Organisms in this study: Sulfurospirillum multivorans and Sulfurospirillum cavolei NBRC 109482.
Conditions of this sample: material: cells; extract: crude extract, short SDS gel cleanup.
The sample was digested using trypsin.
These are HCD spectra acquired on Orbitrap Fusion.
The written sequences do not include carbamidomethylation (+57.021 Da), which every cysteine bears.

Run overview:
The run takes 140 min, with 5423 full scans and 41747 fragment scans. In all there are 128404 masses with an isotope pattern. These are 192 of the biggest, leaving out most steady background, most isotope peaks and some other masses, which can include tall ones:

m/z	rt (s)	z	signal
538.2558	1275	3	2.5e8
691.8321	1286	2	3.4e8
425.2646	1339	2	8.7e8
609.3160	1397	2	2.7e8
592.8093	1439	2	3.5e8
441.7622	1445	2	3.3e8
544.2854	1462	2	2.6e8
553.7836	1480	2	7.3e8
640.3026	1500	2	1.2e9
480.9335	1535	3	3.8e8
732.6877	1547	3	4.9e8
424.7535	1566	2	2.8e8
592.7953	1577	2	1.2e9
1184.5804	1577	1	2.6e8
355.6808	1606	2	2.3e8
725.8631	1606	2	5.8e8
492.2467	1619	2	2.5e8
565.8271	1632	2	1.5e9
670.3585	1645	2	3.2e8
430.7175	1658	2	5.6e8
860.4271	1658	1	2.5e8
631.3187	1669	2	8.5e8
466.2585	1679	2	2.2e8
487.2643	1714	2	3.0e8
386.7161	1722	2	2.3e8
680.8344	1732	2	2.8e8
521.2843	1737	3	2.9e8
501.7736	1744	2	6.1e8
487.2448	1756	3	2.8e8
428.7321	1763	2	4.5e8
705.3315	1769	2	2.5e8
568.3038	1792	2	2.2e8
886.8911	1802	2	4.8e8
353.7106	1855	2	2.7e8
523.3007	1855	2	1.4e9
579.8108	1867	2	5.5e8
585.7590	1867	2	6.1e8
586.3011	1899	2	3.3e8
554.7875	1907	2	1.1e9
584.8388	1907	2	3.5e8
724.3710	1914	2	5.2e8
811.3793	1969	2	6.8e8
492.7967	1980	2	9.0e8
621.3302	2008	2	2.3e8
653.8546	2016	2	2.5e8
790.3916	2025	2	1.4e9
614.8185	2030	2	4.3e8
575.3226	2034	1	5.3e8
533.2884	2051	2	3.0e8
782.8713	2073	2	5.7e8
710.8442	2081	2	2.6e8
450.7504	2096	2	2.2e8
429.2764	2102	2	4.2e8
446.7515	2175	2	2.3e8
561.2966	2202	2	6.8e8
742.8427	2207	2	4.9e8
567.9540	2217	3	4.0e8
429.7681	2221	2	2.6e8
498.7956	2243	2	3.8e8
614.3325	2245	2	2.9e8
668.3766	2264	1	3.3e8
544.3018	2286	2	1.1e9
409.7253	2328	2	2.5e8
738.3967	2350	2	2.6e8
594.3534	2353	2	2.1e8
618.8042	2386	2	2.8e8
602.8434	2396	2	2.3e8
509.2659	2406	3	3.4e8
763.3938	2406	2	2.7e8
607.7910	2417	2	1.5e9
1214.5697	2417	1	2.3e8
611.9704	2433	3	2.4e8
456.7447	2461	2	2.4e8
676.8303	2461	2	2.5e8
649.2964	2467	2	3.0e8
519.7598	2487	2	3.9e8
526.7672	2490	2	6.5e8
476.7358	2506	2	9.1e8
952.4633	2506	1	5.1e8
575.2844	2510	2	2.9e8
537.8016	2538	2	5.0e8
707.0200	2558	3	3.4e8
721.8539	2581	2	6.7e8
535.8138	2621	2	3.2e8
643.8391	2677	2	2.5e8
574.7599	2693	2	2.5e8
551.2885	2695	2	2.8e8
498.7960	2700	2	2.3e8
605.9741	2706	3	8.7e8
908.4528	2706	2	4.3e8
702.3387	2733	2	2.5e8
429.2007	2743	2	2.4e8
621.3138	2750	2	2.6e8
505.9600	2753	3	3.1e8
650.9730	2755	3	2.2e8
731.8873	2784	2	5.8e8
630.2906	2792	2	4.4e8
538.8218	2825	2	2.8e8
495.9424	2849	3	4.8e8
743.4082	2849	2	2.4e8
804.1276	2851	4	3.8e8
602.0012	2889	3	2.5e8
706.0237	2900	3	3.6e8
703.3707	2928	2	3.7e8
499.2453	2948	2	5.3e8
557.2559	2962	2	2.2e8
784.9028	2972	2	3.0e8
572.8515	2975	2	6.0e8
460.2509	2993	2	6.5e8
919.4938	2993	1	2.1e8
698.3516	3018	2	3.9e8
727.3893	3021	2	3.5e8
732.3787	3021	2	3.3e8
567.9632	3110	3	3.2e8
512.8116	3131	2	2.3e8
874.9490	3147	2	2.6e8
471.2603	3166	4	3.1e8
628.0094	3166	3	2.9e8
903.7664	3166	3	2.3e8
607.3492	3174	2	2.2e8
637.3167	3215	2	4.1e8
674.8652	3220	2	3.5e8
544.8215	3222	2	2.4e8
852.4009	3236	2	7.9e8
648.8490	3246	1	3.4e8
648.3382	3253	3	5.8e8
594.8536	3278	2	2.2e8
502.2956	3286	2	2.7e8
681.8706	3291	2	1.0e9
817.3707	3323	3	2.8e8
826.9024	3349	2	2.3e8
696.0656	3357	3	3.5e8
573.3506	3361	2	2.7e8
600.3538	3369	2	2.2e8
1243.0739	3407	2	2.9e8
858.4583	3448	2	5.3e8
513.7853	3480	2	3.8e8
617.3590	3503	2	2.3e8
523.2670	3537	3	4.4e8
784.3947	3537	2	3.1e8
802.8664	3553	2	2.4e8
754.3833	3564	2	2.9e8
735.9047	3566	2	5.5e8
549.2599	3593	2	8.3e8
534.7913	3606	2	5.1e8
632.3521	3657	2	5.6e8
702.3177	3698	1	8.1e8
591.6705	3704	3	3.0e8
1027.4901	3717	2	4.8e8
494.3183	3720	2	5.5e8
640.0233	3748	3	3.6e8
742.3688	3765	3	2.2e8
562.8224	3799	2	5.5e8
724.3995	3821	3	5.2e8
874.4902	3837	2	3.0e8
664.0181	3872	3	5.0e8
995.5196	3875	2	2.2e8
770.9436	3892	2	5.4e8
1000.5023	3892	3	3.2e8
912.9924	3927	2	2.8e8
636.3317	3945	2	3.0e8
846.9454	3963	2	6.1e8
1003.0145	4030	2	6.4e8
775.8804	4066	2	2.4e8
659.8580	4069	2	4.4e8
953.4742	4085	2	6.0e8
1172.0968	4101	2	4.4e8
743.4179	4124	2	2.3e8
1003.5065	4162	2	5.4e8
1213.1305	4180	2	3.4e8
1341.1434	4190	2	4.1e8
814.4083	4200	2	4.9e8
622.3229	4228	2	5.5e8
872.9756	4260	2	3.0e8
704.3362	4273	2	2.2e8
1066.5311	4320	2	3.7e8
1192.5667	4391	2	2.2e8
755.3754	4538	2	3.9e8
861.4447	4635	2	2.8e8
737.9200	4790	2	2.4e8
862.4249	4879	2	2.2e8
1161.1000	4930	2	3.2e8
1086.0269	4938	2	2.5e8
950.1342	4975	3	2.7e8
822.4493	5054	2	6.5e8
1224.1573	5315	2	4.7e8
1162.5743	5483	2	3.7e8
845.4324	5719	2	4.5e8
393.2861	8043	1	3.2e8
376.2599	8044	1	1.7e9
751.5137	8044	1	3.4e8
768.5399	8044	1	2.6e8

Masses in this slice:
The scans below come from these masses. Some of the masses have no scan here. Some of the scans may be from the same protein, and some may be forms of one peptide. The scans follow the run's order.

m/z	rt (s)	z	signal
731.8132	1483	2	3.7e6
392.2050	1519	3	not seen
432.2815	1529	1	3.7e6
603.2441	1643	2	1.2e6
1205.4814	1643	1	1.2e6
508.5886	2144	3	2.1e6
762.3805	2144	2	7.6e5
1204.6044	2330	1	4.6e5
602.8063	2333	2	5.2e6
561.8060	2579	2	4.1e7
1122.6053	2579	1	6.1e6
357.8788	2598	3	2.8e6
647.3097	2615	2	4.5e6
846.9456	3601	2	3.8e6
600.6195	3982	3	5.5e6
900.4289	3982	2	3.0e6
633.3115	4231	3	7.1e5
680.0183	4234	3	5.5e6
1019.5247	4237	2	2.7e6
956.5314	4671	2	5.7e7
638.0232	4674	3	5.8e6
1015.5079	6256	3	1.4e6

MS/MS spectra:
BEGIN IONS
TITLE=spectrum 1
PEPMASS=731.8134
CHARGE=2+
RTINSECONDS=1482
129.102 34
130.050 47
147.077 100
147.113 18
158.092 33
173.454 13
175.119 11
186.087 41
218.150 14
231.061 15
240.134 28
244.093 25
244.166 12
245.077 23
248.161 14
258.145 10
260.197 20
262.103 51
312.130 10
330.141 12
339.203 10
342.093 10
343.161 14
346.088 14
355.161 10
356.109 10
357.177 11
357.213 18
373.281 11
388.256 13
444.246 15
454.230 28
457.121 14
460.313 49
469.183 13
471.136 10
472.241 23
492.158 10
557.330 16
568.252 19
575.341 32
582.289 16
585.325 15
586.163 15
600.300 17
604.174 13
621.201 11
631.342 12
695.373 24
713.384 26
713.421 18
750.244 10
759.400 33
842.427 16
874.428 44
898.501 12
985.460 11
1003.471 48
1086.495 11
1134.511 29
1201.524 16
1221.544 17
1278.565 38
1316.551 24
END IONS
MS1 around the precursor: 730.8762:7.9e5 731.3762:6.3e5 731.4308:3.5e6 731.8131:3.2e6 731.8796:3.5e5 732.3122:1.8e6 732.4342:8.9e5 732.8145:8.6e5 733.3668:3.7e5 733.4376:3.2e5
Top candidate: EKVNEIEEDDDQ
Match confidence: firm
Source protein: RNA pseudouridylate synthase (SMUL_0119, A0AA86AK71)
Fragment ions: 147.077: y1+; 262.103: y2+; 130.050: y1-NH3+; 454.230: b4-NH3+; 240.134: b2-H2O+; 713.384: b6+; 244.093: y2-H2O+; 1316.551: b11+; 695.373: b6-H2O+; 245.077: y2-NH3+; 357.213: b3+; 600.300: b5+; 582.289: b5-H2O+; 1201.524: b10+; 842.427: b7+; 346.088: internal DDD; 343.161: internal VNE; 604.174: y5-NH3+; 621.201: y5+; 357.177: internal NEI; 1086.495: b9+; 492.158: y4+; 750.244: y6+; 339.203: b3-H2O+; 258.145: b2+
Likely co-fragmented peptide: NAGSMEDGANEGIAK/2 at m/z 732.33, with 147.113: y1+; 186.087: b2+; 218.150: y2+; 330.141: b4+; 388.256: y4+; 631.342: y6+; 759.400: y8+; 874.428: y9+; 1003.471: y10+; 1134.511: y11+; 1221.544: y12+; 1278.565: y13+

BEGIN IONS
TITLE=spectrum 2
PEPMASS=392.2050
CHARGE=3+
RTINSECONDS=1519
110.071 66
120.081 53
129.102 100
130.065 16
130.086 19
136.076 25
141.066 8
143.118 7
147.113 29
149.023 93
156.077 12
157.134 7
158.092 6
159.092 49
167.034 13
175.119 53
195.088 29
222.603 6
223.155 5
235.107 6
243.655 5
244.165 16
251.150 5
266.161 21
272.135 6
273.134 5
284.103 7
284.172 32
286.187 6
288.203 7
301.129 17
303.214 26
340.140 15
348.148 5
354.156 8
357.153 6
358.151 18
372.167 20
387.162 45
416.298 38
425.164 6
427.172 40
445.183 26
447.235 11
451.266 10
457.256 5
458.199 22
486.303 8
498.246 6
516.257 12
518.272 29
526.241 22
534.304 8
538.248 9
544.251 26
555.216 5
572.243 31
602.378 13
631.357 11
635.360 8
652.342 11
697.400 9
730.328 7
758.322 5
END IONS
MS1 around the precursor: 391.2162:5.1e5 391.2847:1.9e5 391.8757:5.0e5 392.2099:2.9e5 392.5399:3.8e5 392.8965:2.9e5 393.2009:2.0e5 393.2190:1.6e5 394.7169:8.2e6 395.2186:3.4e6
Top candidate: HGYSVIAYHK
Match confidence: firm
Source protein: RNA pseudouridylate synthase (SMUL_0119, A0AA86AK71)
Fragment ions: 129.102: y1-H2O+; 110.071: imm H; 427.172: b4-H2O+; 284.172: y2+; 195.088: b2+; 518.272: y4+; 147.113: y1+; 544.251: b5+; 445.183: b4+; 136.076: imm Y; 526.241: b5-H2O+; 266.161: y2-H2O+; 372.167: internal AYH; 130.086: y1-NH3+; 358.151: b3+; 340.140: b3-H2O+; 516.257: a5+; 447.235: y3+; 631.357: y5+

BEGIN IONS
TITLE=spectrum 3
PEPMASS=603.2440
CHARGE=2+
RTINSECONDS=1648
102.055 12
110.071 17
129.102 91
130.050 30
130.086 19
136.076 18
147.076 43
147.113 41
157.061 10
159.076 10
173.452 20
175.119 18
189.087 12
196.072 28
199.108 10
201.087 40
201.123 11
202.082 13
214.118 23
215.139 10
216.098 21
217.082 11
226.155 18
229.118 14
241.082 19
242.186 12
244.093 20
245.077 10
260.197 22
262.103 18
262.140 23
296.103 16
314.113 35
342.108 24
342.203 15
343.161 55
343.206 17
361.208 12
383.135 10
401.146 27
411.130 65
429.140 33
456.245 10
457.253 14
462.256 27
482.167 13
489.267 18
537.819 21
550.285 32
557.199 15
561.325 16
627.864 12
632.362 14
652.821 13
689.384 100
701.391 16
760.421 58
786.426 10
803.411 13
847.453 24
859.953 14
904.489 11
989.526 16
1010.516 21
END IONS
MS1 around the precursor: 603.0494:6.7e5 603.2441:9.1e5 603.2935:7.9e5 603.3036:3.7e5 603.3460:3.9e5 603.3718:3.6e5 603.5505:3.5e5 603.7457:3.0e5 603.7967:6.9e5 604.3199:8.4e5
Compared with scan 1, this peptide measures about 257.14 Da lighter. Recurring here: that scan's y1+ and y2+. Moved by the same mass: scan 1's b5+ to 343.161 (b3+ here), b6+ to 456.245 (b4+ here).
Top candidate: VNEIEEDDDQ
Match confidence: good
Source protein: RNA pseudouridylate synthase (SMUL_0119, A0AA86AK71)
Fragment ions: 343.161: b3+; 147.076: y1+; 130.050: y1-NH3+; 214.118: b2+; 244.093: y2-H2O+; 262.103: y2+; 102.055: imm E; 245.077: y2-NH3+; 456.245: b4+

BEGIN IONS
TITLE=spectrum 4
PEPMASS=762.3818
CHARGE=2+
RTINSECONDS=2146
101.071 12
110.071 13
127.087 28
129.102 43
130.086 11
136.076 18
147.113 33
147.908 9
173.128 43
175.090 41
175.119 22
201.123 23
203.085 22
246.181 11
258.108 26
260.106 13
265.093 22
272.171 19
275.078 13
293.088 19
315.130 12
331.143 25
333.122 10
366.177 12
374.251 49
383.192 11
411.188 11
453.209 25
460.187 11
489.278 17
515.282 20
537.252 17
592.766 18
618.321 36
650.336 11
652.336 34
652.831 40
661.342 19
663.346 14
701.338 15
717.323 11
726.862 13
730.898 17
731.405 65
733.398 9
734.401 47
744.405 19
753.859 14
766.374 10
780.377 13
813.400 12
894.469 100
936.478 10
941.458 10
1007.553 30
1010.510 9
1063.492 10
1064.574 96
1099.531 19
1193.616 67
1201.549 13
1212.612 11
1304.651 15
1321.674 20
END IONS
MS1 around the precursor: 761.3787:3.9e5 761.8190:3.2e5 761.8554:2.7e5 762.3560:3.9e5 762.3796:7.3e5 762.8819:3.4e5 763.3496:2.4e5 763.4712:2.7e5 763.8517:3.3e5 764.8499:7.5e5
Top candidate: AMQEGLYLEDARK
Match confidence: firm
Source protein: RNA pseudouridylate synthase (SMUL_0119, A0AA86AK71)
Fragment ions: 894.469: y7+; 1064.574: y9+; 1193.616: y10+; 731.405: y6+; 374.251: y3+; 129.102: y1-H2O+; 175.090: a2+; 652.831: y11-NH3++; 618.321: y5+; 652.336: y11-H2O++; 147.113: y1+; 1007.553: y8+; 258.108: internal QE; 331.143: b3+; 203.085: b2+; 1321.674: y11+; 661.342: y11++; 136.076: imm Y; 489.278: y4+; 1304.651: y11-NH3+; 260.106: internal MQ; 726.862: y12++; 101.071: imm Q; 315.130: internal QEG; 130.086: y1-NH3+; 460.187: b4+

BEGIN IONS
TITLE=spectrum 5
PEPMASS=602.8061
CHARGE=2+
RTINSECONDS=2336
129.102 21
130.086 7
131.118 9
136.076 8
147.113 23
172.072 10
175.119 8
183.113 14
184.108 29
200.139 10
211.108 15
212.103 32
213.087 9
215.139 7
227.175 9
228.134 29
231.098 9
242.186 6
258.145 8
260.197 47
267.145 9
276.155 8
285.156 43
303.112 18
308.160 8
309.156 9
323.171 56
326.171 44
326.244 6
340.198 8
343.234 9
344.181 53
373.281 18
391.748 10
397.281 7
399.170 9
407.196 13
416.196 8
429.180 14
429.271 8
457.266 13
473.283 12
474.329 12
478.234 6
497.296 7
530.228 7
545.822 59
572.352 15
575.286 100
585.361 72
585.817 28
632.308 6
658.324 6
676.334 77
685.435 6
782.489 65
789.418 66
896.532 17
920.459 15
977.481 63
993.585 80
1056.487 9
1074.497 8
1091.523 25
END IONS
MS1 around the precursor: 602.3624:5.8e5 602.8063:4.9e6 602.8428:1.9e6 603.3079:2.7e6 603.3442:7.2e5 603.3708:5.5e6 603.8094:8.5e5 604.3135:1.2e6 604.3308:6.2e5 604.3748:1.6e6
Top candidate: INGMITPAMEK
Match confidence: firm
Source protein: RNA pseudouridylate synthase (SMUL_0119, A0AA86AK71)
Fragment ions: 575.286: y5+; 676.334: y6+; 789.418: y7+; 977.481: y9+; 285.156: b3+; 228.134: b2+; 1091.523: y10+; 147.113: y1+; 129.102: y1-H2O+; 303.112: internal NGM; 920.459: y8+; 211.108: b2-NH3+; 429.180: internal PAME; 407.196: y3+; 200.139: a2+; 399.170: b4-NH3+; 267.145: b3-H2O+; 258.145: y2-H2O+; 276.155: y2+; 416.196: b4+; 1074.497: y10-NH3+; 130.086: y1-NH3+; 478.234: y4+; 658.324: y6-H2O+
Likely co-fragmented peptide: NPPNPIVLNAR/2 at m/z 602.84, with 175.119: y1+; 212.103: b2+; 309.156: b3+; 473.283: y4+; 572.352: y5+; 685.435: y6+; 782.489: y7+; 896.532: y8+; 993.585: y9+

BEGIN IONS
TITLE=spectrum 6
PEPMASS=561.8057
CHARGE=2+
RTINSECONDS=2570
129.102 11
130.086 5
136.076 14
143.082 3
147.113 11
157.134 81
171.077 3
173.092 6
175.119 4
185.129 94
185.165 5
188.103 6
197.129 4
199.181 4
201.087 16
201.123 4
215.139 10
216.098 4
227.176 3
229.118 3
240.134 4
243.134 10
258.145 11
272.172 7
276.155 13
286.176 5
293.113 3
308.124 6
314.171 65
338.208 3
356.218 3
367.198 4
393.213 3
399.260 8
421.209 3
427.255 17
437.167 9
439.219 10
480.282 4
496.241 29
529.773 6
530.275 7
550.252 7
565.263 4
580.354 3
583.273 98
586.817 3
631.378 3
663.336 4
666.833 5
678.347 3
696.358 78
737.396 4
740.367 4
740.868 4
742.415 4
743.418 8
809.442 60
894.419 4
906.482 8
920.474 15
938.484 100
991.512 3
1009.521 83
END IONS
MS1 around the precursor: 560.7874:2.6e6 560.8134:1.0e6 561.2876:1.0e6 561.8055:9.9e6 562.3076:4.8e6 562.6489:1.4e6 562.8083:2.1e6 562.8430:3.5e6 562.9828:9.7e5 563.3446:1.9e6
Top candidate: IAELISGYEK
Match confidence: firm
Source protein: Carbonic anhydrase (cynT, A0AA86AN79)
Fragment ions: 938.484: y8+; 583.273: y5+; 185.129: b2+; 1009.521: y9+; 157.134: a2+; 696.358: y6+; 314.171: b3+; 809.442: y7+; 496.241: y4+; 427.255: b4+; 201.087: internal AE; 920.474: y8-H2O+; 136.076: imm Y; 276.155: y2+; 129.102: y1-H2O+; 147.113: y1+; 258.145: y2-H2O+; 243.134: internal EL; 215.139: internal EL-CO; 439.219: y3+; 437.167: internal SGYE; 399.260: a4+; 308.124: internal SGY; 173.092: internal AE-CO; 130.086: y1-NH3+; 286.176: a3+; 565.263: y5-H2O+; 201.123: internal IS; 199.181: internal LI-CO; 421.209: y3-H2O+; 338.208: internal ELI-H2O; 293.113: internal YE; 356.218: internal ELI; 227.176: internal LI; 678.347: y6-H2O+; 991.512: y9-H2O+

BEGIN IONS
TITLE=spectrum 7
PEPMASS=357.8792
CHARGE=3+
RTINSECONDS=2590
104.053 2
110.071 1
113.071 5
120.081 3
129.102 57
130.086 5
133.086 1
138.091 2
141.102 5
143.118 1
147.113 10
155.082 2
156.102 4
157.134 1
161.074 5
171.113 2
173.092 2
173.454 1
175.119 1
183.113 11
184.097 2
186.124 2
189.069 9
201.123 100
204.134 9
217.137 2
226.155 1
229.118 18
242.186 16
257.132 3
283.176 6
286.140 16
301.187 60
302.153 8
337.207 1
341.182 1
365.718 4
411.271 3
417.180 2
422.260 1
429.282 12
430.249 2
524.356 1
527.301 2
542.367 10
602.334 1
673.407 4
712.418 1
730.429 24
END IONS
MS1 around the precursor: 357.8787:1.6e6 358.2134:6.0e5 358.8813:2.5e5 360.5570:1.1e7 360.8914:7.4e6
Top candidate: IDLGMLKPGK
Match confidence: firm
Source protein: RNA pseudouridylate synthase (SMUL_0119, A0AA86AK71)
Fragment ions: 201.123: a2+; 301.187: y3+; 129.102: y1-H2O+; 730.429: y7+; 229.118: b2+; 242.186: internal LK; 286.140: internal DLG; 429.282: y4+; 542.367: y5+; 147.113: y1+; 204.134: y2+; 189.069: internal GM; 302.153: internal LGM; 283.176: y3-H2O+; 161.074: internal GM-CO; 130.086: y1-NH3+; 673.407: y6+; 365.718: y7++; 411.271: y4-H2O+; 186.124: y2-H2O+; 417.180: internal DLGM; 430.249: internal GMLK; 155.082: internal PG; 171.113: internal LG; 104.053: imm M; 337.207: y6++; 143.118: internal LG-CO; 226.155: internal KP; 422.260: y8++

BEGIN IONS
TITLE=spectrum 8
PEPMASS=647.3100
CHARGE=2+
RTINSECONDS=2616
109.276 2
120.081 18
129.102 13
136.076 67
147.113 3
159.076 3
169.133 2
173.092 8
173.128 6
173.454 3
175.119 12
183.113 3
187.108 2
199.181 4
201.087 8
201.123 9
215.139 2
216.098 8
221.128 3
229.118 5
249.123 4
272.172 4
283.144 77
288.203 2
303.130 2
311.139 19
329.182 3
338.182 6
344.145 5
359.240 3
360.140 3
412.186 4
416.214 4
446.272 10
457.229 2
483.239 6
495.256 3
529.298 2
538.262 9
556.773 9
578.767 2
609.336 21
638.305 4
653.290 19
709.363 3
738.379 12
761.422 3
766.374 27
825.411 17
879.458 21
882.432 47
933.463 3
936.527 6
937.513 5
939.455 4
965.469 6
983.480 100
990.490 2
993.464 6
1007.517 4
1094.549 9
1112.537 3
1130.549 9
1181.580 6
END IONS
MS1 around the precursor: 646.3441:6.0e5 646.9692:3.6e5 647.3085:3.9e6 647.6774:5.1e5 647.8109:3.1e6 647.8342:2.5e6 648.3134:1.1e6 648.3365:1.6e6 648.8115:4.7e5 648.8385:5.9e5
Top candidate: YFTGSEYSALR
Match confidence: firm
Source protein: RNA pseudouridylate synthase (SMUL_0119, A0AA86AK71)
Fragment ions: 983.480: y9+; 283.144: a2+; 136.076: imm Y; 882.432: y8+; 609.336: y5+; 311.139: b2+; 120.081: imm F; 825.411: y7+; 738.379: y6+; 175.119: y1+; 446.272: y4+; 1130.549: y10+; 556.773: y10-H2O++; 483.239: y9-H2O++; 965.469: y9-H2O+; 249.123: internal FT; 638.305: precursor-H2O++; 412.186: b3+; 221.128: internal FT-CO; 159.076: internal TG; 359.240: y3+; 1112.537: y10-H2O+; 288.203: y2+

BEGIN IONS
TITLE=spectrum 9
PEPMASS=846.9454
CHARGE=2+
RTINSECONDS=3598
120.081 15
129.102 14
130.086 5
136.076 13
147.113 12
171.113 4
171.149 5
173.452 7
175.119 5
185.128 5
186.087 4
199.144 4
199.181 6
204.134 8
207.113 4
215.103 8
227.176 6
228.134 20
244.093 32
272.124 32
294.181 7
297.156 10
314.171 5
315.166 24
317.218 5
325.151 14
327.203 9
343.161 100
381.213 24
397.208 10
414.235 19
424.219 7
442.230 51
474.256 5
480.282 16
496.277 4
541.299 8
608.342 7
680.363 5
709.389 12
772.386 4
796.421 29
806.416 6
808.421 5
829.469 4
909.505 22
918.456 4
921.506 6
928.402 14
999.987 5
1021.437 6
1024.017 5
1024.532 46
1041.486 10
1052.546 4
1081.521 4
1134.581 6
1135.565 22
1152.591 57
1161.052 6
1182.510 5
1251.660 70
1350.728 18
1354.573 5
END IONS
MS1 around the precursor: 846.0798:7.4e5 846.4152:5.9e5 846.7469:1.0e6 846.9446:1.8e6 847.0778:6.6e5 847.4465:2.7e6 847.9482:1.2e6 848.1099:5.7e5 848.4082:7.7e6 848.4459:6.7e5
Top candidate: VDGAVVQDLSTQVSFK
Match confidence: firm
Source protein: RNA pseudouridylate synthase (SMUL_0119, A0AA86AK71)
Fragment ions: 343.161: b4+; 1251.660: y11+; 1152.591: y10+; 442.230: b5+; 1024.532: y9+; 244.093: internal QD; 272.124: b3+; 796.421: y7+; 315.166: a4+; 381.213: y3+; 1135.565: y10-NH3+; 909.505: y8+; 228.134: internal VQ; 414.235: a5+; 1350.728: y12+; 480.282: y4+; 120.081: imm F; 129.102: y1-H2O+; 325.151: b4-H2O+; 709.389: y6+; 147.113: y1+; 327.203: internal VVQ; 541.299: b6+; 215.103: b2+; 294.181: y2+; 424.219: b5-H2O+; 608.342: y5+; 1134.581: y10-H2O+; 130.086: y1-NH3+; 171.149: internal VV-CO; 199.144: internal VV; 171.113: internal AV

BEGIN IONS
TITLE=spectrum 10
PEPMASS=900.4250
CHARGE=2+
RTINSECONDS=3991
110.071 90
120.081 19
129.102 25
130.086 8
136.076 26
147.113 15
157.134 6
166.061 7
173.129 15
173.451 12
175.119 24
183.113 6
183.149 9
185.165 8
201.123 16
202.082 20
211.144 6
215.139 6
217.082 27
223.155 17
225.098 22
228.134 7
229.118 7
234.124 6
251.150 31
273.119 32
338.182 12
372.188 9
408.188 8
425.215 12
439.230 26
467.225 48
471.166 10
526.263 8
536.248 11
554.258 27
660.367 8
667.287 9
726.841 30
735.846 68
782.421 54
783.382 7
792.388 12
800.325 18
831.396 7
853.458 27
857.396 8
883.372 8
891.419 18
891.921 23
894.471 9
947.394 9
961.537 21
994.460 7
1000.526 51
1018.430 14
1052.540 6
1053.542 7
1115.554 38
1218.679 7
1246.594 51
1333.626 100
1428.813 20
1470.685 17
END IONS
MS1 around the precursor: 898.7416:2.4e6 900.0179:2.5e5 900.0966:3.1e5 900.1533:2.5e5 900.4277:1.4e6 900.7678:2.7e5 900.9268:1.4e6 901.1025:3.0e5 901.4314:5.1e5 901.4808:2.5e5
Top candidate: SEIHSMDFAPFLSYR
Match confidence: firm
Source protein: RNA pseudouridylate synthase (SMUL_0119, A0AA86AK71)
Fragment ions: 1333.626: y11+; 110.071: imm H; 735.846: y12++; 782.421: y6+; 1000.526: y8+; 1246.594: y10+; 467.225: b4+; 1115.554: y9+; 251.150: internal IH; 726.841: y12-H2O++; 853.458: y7+; 217.082: b2+; 554.258: b5+; 136.076: imm Y; 439.230: a4+; 175.119: y1+; 891.921: precursor-NH3++; 225.098: internal HS; 120.081: imm F; 891.419: precursor-H2O++; 800.325: b7+; 1470.685: y12+; 223.155: internal IH-CO; 201.123: internal LS; 173.129: internal LS-CO; 1018.430: b9+; 792.388: y13++; 425.215: y3+; 338.182: y2+; 536.248: b5-H2O+; 471.166: internal HSMD; 667.287: b6-H2O+; 947.394: b8+; 526.263: a5+; 408.188: y3-NH3+; 783.382: y13-H2O++; 183.113: internal LS-H2O

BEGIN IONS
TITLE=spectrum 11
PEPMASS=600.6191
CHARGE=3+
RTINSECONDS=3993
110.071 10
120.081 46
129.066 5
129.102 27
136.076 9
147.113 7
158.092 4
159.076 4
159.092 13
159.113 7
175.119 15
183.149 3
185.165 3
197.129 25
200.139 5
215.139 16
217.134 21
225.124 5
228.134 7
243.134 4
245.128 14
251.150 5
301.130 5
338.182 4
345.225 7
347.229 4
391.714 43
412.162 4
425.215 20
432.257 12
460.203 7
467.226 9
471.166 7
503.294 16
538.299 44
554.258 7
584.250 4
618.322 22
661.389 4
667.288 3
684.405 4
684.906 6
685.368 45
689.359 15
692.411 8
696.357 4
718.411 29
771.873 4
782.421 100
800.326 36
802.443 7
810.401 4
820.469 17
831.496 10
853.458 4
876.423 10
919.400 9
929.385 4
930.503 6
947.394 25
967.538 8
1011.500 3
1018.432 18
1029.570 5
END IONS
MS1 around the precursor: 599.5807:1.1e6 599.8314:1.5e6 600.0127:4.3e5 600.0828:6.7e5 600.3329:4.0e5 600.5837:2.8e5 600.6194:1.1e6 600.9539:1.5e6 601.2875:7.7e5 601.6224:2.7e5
The same neutral mass as scan 10, at another charge and at about the same time. Shared peaks include scan 10's b7+, b8+, b9+, y1+, y2+, y3+, y6+ and y7+.
Top candidate: SEIHSMDFAPFLSYR
Match confidence: firm
Source protein: RNA pseudouridylate synthase (SMUL_0119, A0AA86AK71)
Fragment ions: 782.421: y6+; 120.081: imm F; 685.368: y5+; 538.299: y4+; 391.714: y6++; 800.326: b7+; 947.394: b8+; 217.134: internal PF-CO; 425.215: y3+; 1018.432: b9+; 175.119: y1+; 245.128: internal PF; 110.071: imm H; 136.076: imm Y; 467.226: b4+; 919.400: a8+; 554.258: b5+; 471.166: internal HSMD; 251.150: internal IH; 338.182: y2+; 929.385: b8-H2O+; 853.458: y7+; 158.092: y1-NH3+; 667.288: b6-H2O+
Likely co-fragmented peptide: EIEWNLKDPIKVQIADASGLR/4 at m/z 599.58, with 243.134: b2+; 345.225: y3+; 432.257: y4+; 503.294: y5+; 618.322: y6+; 689.359: y7+; 802.443: y8+; 930.503: y9+; 1029.570: y10+

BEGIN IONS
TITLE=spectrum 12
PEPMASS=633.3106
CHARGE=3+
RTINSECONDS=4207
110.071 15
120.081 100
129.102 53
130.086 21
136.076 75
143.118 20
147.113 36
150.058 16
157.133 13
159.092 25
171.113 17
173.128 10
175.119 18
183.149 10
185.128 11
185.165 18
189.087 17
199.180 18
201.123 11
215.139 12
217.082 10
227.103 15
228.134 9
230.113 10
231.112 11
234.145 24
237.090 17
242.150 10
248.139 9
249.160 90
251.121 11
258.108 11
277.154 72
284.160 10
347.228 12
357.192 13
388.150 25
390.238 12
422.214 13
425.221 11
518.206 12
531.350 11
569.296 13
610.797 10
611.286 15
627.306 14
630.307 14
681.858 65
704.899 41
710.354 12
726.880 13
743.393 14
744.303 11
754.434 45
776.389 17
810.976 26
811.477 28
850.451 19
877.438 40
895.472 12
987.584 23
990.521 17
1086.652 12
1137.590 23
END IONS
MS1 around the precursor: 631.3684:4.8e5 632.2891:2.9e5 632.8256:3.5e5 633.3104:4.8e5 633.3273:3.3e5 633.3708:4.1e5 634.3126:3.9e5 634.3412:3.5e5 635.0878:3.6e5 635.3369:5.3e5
Top candidate: no confident match

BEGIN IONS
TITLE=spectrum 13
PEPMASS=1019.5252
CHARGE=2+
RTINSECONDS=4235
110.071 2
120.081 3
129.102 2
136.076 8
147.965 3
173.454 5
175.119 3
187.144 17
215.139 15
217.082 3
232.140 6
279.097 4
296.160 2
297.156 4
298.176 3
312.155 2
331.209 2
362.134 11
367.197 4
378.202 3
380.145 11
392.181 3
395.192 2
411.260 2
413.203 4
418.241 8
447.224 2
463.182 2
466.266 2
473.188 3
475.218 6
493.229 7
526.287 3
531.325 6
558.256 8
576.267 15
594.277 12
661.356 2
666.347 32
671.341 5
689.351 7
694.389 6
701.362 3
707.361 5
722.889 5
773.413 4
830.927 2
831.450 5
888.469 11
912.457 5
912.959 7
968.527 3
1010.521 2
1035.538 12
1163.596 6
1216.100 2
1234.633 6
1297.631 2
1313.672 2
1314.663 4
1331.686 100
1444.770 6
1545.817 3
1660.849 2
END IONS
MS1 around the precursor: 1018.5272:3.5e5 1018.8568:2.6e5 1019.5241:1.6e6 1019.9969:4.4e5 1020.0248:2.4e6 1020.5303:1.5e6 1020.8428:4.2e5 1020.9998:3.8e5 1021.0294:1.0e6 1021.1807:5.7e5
Top candidate: TIYDTLPAQFGHYLSVGR
Match confidence: firm
Source protein: RNA pseudouridylate synthase (SMUL_0119, A0AA86AK71)
Fragment ions: 1331.686: y12+; 666.347: y12++; 187.144: a2+; 215.139: b2+; 576.267: b5-H2O+; 594.277: b5+; 1035.538: y9+; 362.134: internal YDT-H2O; 380.145: internal YDT; 888.469: y8+; 136.076: imm Y; 418.241: y4+; 689.351: b6-H2O+; 493.229: b4+; 912.959: y16++ M+1; 1163.596: y10+; 1234.633: y11+; 232.140: y2+; 1444.770: y13+; 531.325: y5+; 694.389: y6+; 475.218: b4-H2O+; 707.361: b6+; 912.457: y16++; 722.889: y13++; 831.450: y7+; 279.097: internal YD; 773.413: y14++; 1314.663: y12-NH3+; 297.156: internal PAQ; 120.081: imm F; 217.082: internal DT; 175.119: y1+; 1545.817: y14+; 378.202: b3+; 392.181: internal IYD; 830.927: y15++; 1010.521: precursor-H2O++; 1660.849: y15+; 110.071: imm H; 1313.672: y12-H2O+; 331.209: y3+

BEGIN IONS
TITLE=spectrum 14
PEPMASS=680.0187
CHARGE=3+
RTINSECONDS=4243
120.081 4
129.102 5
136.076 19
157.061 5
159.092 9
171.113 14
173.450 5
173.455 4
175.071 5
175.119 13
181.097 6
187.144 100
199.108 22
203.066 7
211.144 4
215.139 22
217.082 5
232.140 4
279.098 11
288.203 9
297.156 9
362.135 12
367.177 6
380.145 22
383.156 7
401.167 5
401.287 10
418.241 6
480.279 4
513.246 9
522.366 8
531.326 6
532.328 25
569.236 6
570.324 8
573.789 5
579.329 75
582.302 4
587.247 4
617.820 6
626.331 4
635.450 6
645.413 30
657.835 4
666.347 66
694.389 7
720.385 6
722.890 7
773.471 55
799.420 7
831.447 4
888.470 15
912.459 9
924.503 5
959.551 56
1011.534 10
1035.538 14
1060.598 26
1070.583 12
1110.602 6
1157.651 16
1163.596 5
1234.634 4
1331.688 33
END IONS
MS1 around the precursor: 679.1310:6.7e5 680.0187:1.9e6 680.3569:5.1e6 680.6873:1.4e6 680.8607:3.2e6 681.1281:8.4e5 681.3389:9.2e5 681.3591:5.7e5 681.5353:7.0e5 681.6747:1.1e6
The same neutral mass as scan 13, in a different charge state and at about the same time. The peaks in common include scan 13's y8+, y9+, y10+, y11+, y12+, y12++, y13++ and y16++.
Top candidate: TIYDTLPAQFGHYLSVGR
Match confidence: firm
Source protein: RNA pseudouridylate synthase (SMUL_0119, A0AA86AK71)
Fragment ions: 187.144: a2+; 666.347: y12++; 1331.688: y12+; 215.139: b2+; 380.145: internal YDT; 136.076: imm Y; 888.470: y8+; 1035.538: y9+; 175.119: y1+; 362.135: internal YDT-H2O; 912.459: y16++; 297.156: internal PAQ; 694.389: y6+; 722.890: y13++; 418.241: y4+; 531.326: y5+; 617.820: y11++; 1163.596: y10+; 573.789: y10-NH3++; 120.081: imm F; 831.447: y7+; 1234.634: y11+; 232.140: y2+; 657.835: y12-NH3++; 582.302: y10++

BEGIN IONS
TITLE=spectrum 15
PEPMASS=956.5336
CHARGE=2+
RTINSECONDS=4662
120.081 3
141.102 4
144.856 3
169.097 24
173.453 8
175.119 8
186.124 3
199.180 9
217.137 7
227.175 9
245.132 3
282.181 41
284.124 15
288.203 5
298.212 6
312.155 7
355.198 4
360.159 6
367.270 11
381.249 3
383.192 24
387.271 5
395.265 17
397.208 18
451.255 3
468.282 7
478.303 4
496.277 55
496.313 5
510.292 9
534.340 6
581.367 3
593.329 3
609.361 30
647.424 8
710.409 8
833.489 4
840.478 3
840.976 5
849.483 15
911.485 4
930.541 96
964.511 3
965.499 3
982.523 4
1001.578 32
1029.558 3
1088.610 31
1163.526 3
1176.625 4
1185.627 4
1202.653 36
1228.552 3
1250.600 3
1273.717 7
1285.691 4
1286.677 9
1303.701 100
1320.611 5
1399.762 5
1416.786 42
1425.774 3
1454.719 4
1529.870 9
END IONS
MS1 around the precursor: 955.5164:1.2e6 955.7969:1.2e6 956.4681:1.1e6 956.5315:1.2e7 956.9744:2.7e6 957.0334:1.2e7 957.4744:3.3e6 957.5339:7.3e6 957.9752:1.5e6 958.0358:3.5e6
Top candidate: VDPALITNSAPGELFVLR
Match confidence: firm
Source protein: Carbonic anhydrase (cynT, A0AA86AN79)
Fragment ions: 1303.701: y12+; 930.541: y8+; 496.277: b5+; 1416.786: y13+; 282.181: internal PAL; 1202.653: y11+; 1001.578: y9+; 1088.610: y10+; 609.361: b6+; 169.097: internal PA; 383.192: b4+; 397.208: internal DPAL; 395.265: internal PALI; 849.483: y16++; 284.124: internal DPA; 227.175: internal LI; 1529.870: y14+; 1286.677: y12-NH3+; 199.180: internal LI-CO; 647.424: y5+; 175.119: y1+; 710.409: b7+; 312.155: b3+; 468.282: a5+; 534.340: y4+; 298.212: internal ALI; 840.976: y16-NH3++; 1399.762: y13-NH3+; 496.313: internal PALIT; 288.203: y2+; 387.271: y3+; 141.102: internal PA-CO; 355.198: a4+; 911.485: b9+; 982.523: b10+; 833.489: y7+; 1185.627: y11-NH3+; 1285.691: y12-H2O+; 964.511: b10-H2O+; 120.081: imm F; 840.478: y16-H2O++; 965.499: b10-NH3+; 581.367: a6+

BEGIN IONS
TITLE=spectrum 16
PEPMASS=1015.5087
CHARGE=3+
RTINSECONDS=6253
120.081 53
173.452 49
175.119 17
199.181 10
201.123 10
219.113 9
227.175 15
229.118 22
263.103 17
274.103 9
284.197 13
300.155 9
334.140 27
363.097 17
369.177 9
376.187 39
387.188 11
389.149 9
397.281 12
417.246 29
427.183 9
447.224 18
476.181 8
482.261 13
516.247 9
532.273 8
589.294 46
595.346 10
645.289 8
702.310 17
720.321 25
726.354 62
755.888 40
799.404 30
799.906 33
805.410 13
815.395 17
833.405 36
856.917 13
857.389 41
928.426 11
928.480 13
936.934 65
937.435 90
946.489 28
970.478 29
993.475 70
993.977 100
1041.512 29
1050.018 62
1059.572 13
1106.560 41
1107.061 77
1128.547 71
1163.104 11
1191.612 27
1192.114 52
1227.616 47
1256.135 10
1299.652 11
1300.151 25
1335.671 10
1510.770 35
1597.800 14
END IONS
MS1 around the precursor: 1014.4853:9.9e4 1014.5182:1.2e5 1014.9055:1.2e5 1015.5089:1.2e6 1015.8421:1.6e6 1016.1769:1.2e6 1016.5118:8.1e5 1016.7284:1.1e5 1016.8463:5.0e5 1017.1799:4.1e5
Top candidate: LDFASEGLLLLCDSPSVVSALMHGDLER
Match confidence: firm
Source protein: RNA pseudouridylate synthase (SMUL_0119, A0AA86AK71)
Fragment ions: 993.977: y18++ M+1; 937.435: y17++ M+1; 1107.061: y20++ M+1; 1128.547: y10+; 993.475: y18++; 936.934: y17++; 1050.018: y19++; 726.354: y6+; 120.081: imm F; 1192.114: y22++ M+1; 1227.616: y11+; 589.294: y5+; 857.389: y7+; 1106.560: y20++; 755.888: y14++; 376.187: b3+; 833.405: b8+; 1510.770: y14+; 799.906: y15++ M+1; 799.404: y15++; 417.246: y3+; 970.478: y8+; 1041.512: y9+; 946.489: b9+; 1191.612: y22++; 334.140: internal DFA; 1300.151: y24++ M+1; 720.321: b7+; 229.118: b2+; 447.224: b4+; 263.103: internal DF; 702.310: b7-H2O+; 363.097: internal CDS; 175.119: y1+; 815.395: b8-H2O+; 227.175: internal LL; 1597.800: y15+; 284.197: internal GLL; 928.480: b9-H2O+; 856.917: y16++; 805.410: a8+; 1059.572: b10+; 397.281: internal GLLL; 1299.652: y24++; 387.188: internal SEGL; 928.426: y17-NH3++; 1163.104: y21++; 201.123: a2+; 1256.135: y23++; 199.181: internal LL-CO; 219.113: internal FA; 389.149: internal LCD; 274.103: internal SEG; 300.155: internal EGL; 516.247: b5-H2O+; 476.181: internal LCDS; 645.289: b6-H2O+; 532.273: y4+

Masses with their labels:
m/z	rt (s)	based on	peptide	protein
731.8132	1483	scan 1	EKVNEIEEDDDQ	RNA pseudouridylate synthase (A0AA86AK71)
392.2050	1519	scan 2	HGYSVIAYHK	RNA pseudouridylate synthase (A0AA86AK71)
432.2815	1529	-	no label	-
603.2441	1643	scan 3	VNEIEEDDDQ	RNA pseudouridylate synthase (A0AA86AK71)
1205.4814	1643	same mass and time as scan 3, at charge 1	VNEIEEDDDQ	RNA pseudouridylate synthase (A0AA86AK71)
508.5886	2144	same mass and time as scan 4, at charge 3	AMQEGLYLEDARK	RNA pseudouridylate synthase (A0AA86AK71)
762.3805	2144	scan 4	AMQEGLYLEDARK	RNA pseudouridylate synthase (A0AA86AK71)
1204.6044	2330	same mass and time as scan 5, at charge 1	INGMITPAMEK	RNA pseudouridylate synthase (A0AA86AK71)
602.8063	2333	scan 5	INGMITPAMEK	RNA pseudouridylate synthase (A0AA86AK71)
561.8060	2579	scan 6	IAELISGYEK	cynT
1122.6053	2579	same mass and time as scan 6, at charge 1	IAELISGYEK	cynT
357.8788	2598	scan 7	IDLGMLKPGK	RNA pseudouridylate synthase (A0AA86AK71)
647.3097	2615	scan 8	YFTGSEYSALR	RNA pseudouridylate synthase (A0AA86AK71)
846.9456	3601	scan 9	VDGAVVQDLSTQVSFK	RNA pseudouridylate synthase (A0AA86AK71)
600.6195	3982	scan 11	SEIHSMDFAPFLSYR	RNA pseudouridylate synthase (A0AA86AK71)
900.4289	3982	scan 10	SEIHSMDFAPFLSYR	RNA pseudouridylate synthase (A0AA86AK71)
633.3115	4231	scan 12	no label	-
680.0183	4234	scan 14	TIYDTLPAQFGHYLSVGR	RNA pseudouridylate synthase (A0AA86AK71)
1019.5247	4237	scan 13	TIYDTLPAQFGHYLSVGR	RNA pseudouridylate synthase (A0AA86AK71)
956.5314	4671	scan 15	VDPALITNSAPGELFVLR	cynT
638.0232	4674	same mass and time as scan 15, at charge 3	VDPALITNSAPGELFVLR	cynT
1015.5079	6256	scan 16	LDFASEGLLLLCDSPSVVSALMHGDLER	RNA pseudouridylate synthase (A0AA86AK71)

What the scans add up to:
- Scans 1, 2, 3, 4, 5, 7, 8, 9, 10, 11, 13, 14 and 16: 11 peptides of RNA pseudouridylate synthase (SMUL_0119, A0AA86AK71). These scans cover residues 29-44, 58-67, 83-128, 134-157, 163-177, 222-231, 234-244 and 255-266 of its 266 residues.
- Scans 6 and 15: 2 peptides of Carbonic anhydrase (cynT, A0AA86AN79). These scans cover residues 4-13 and 48-65 of its 216 residues.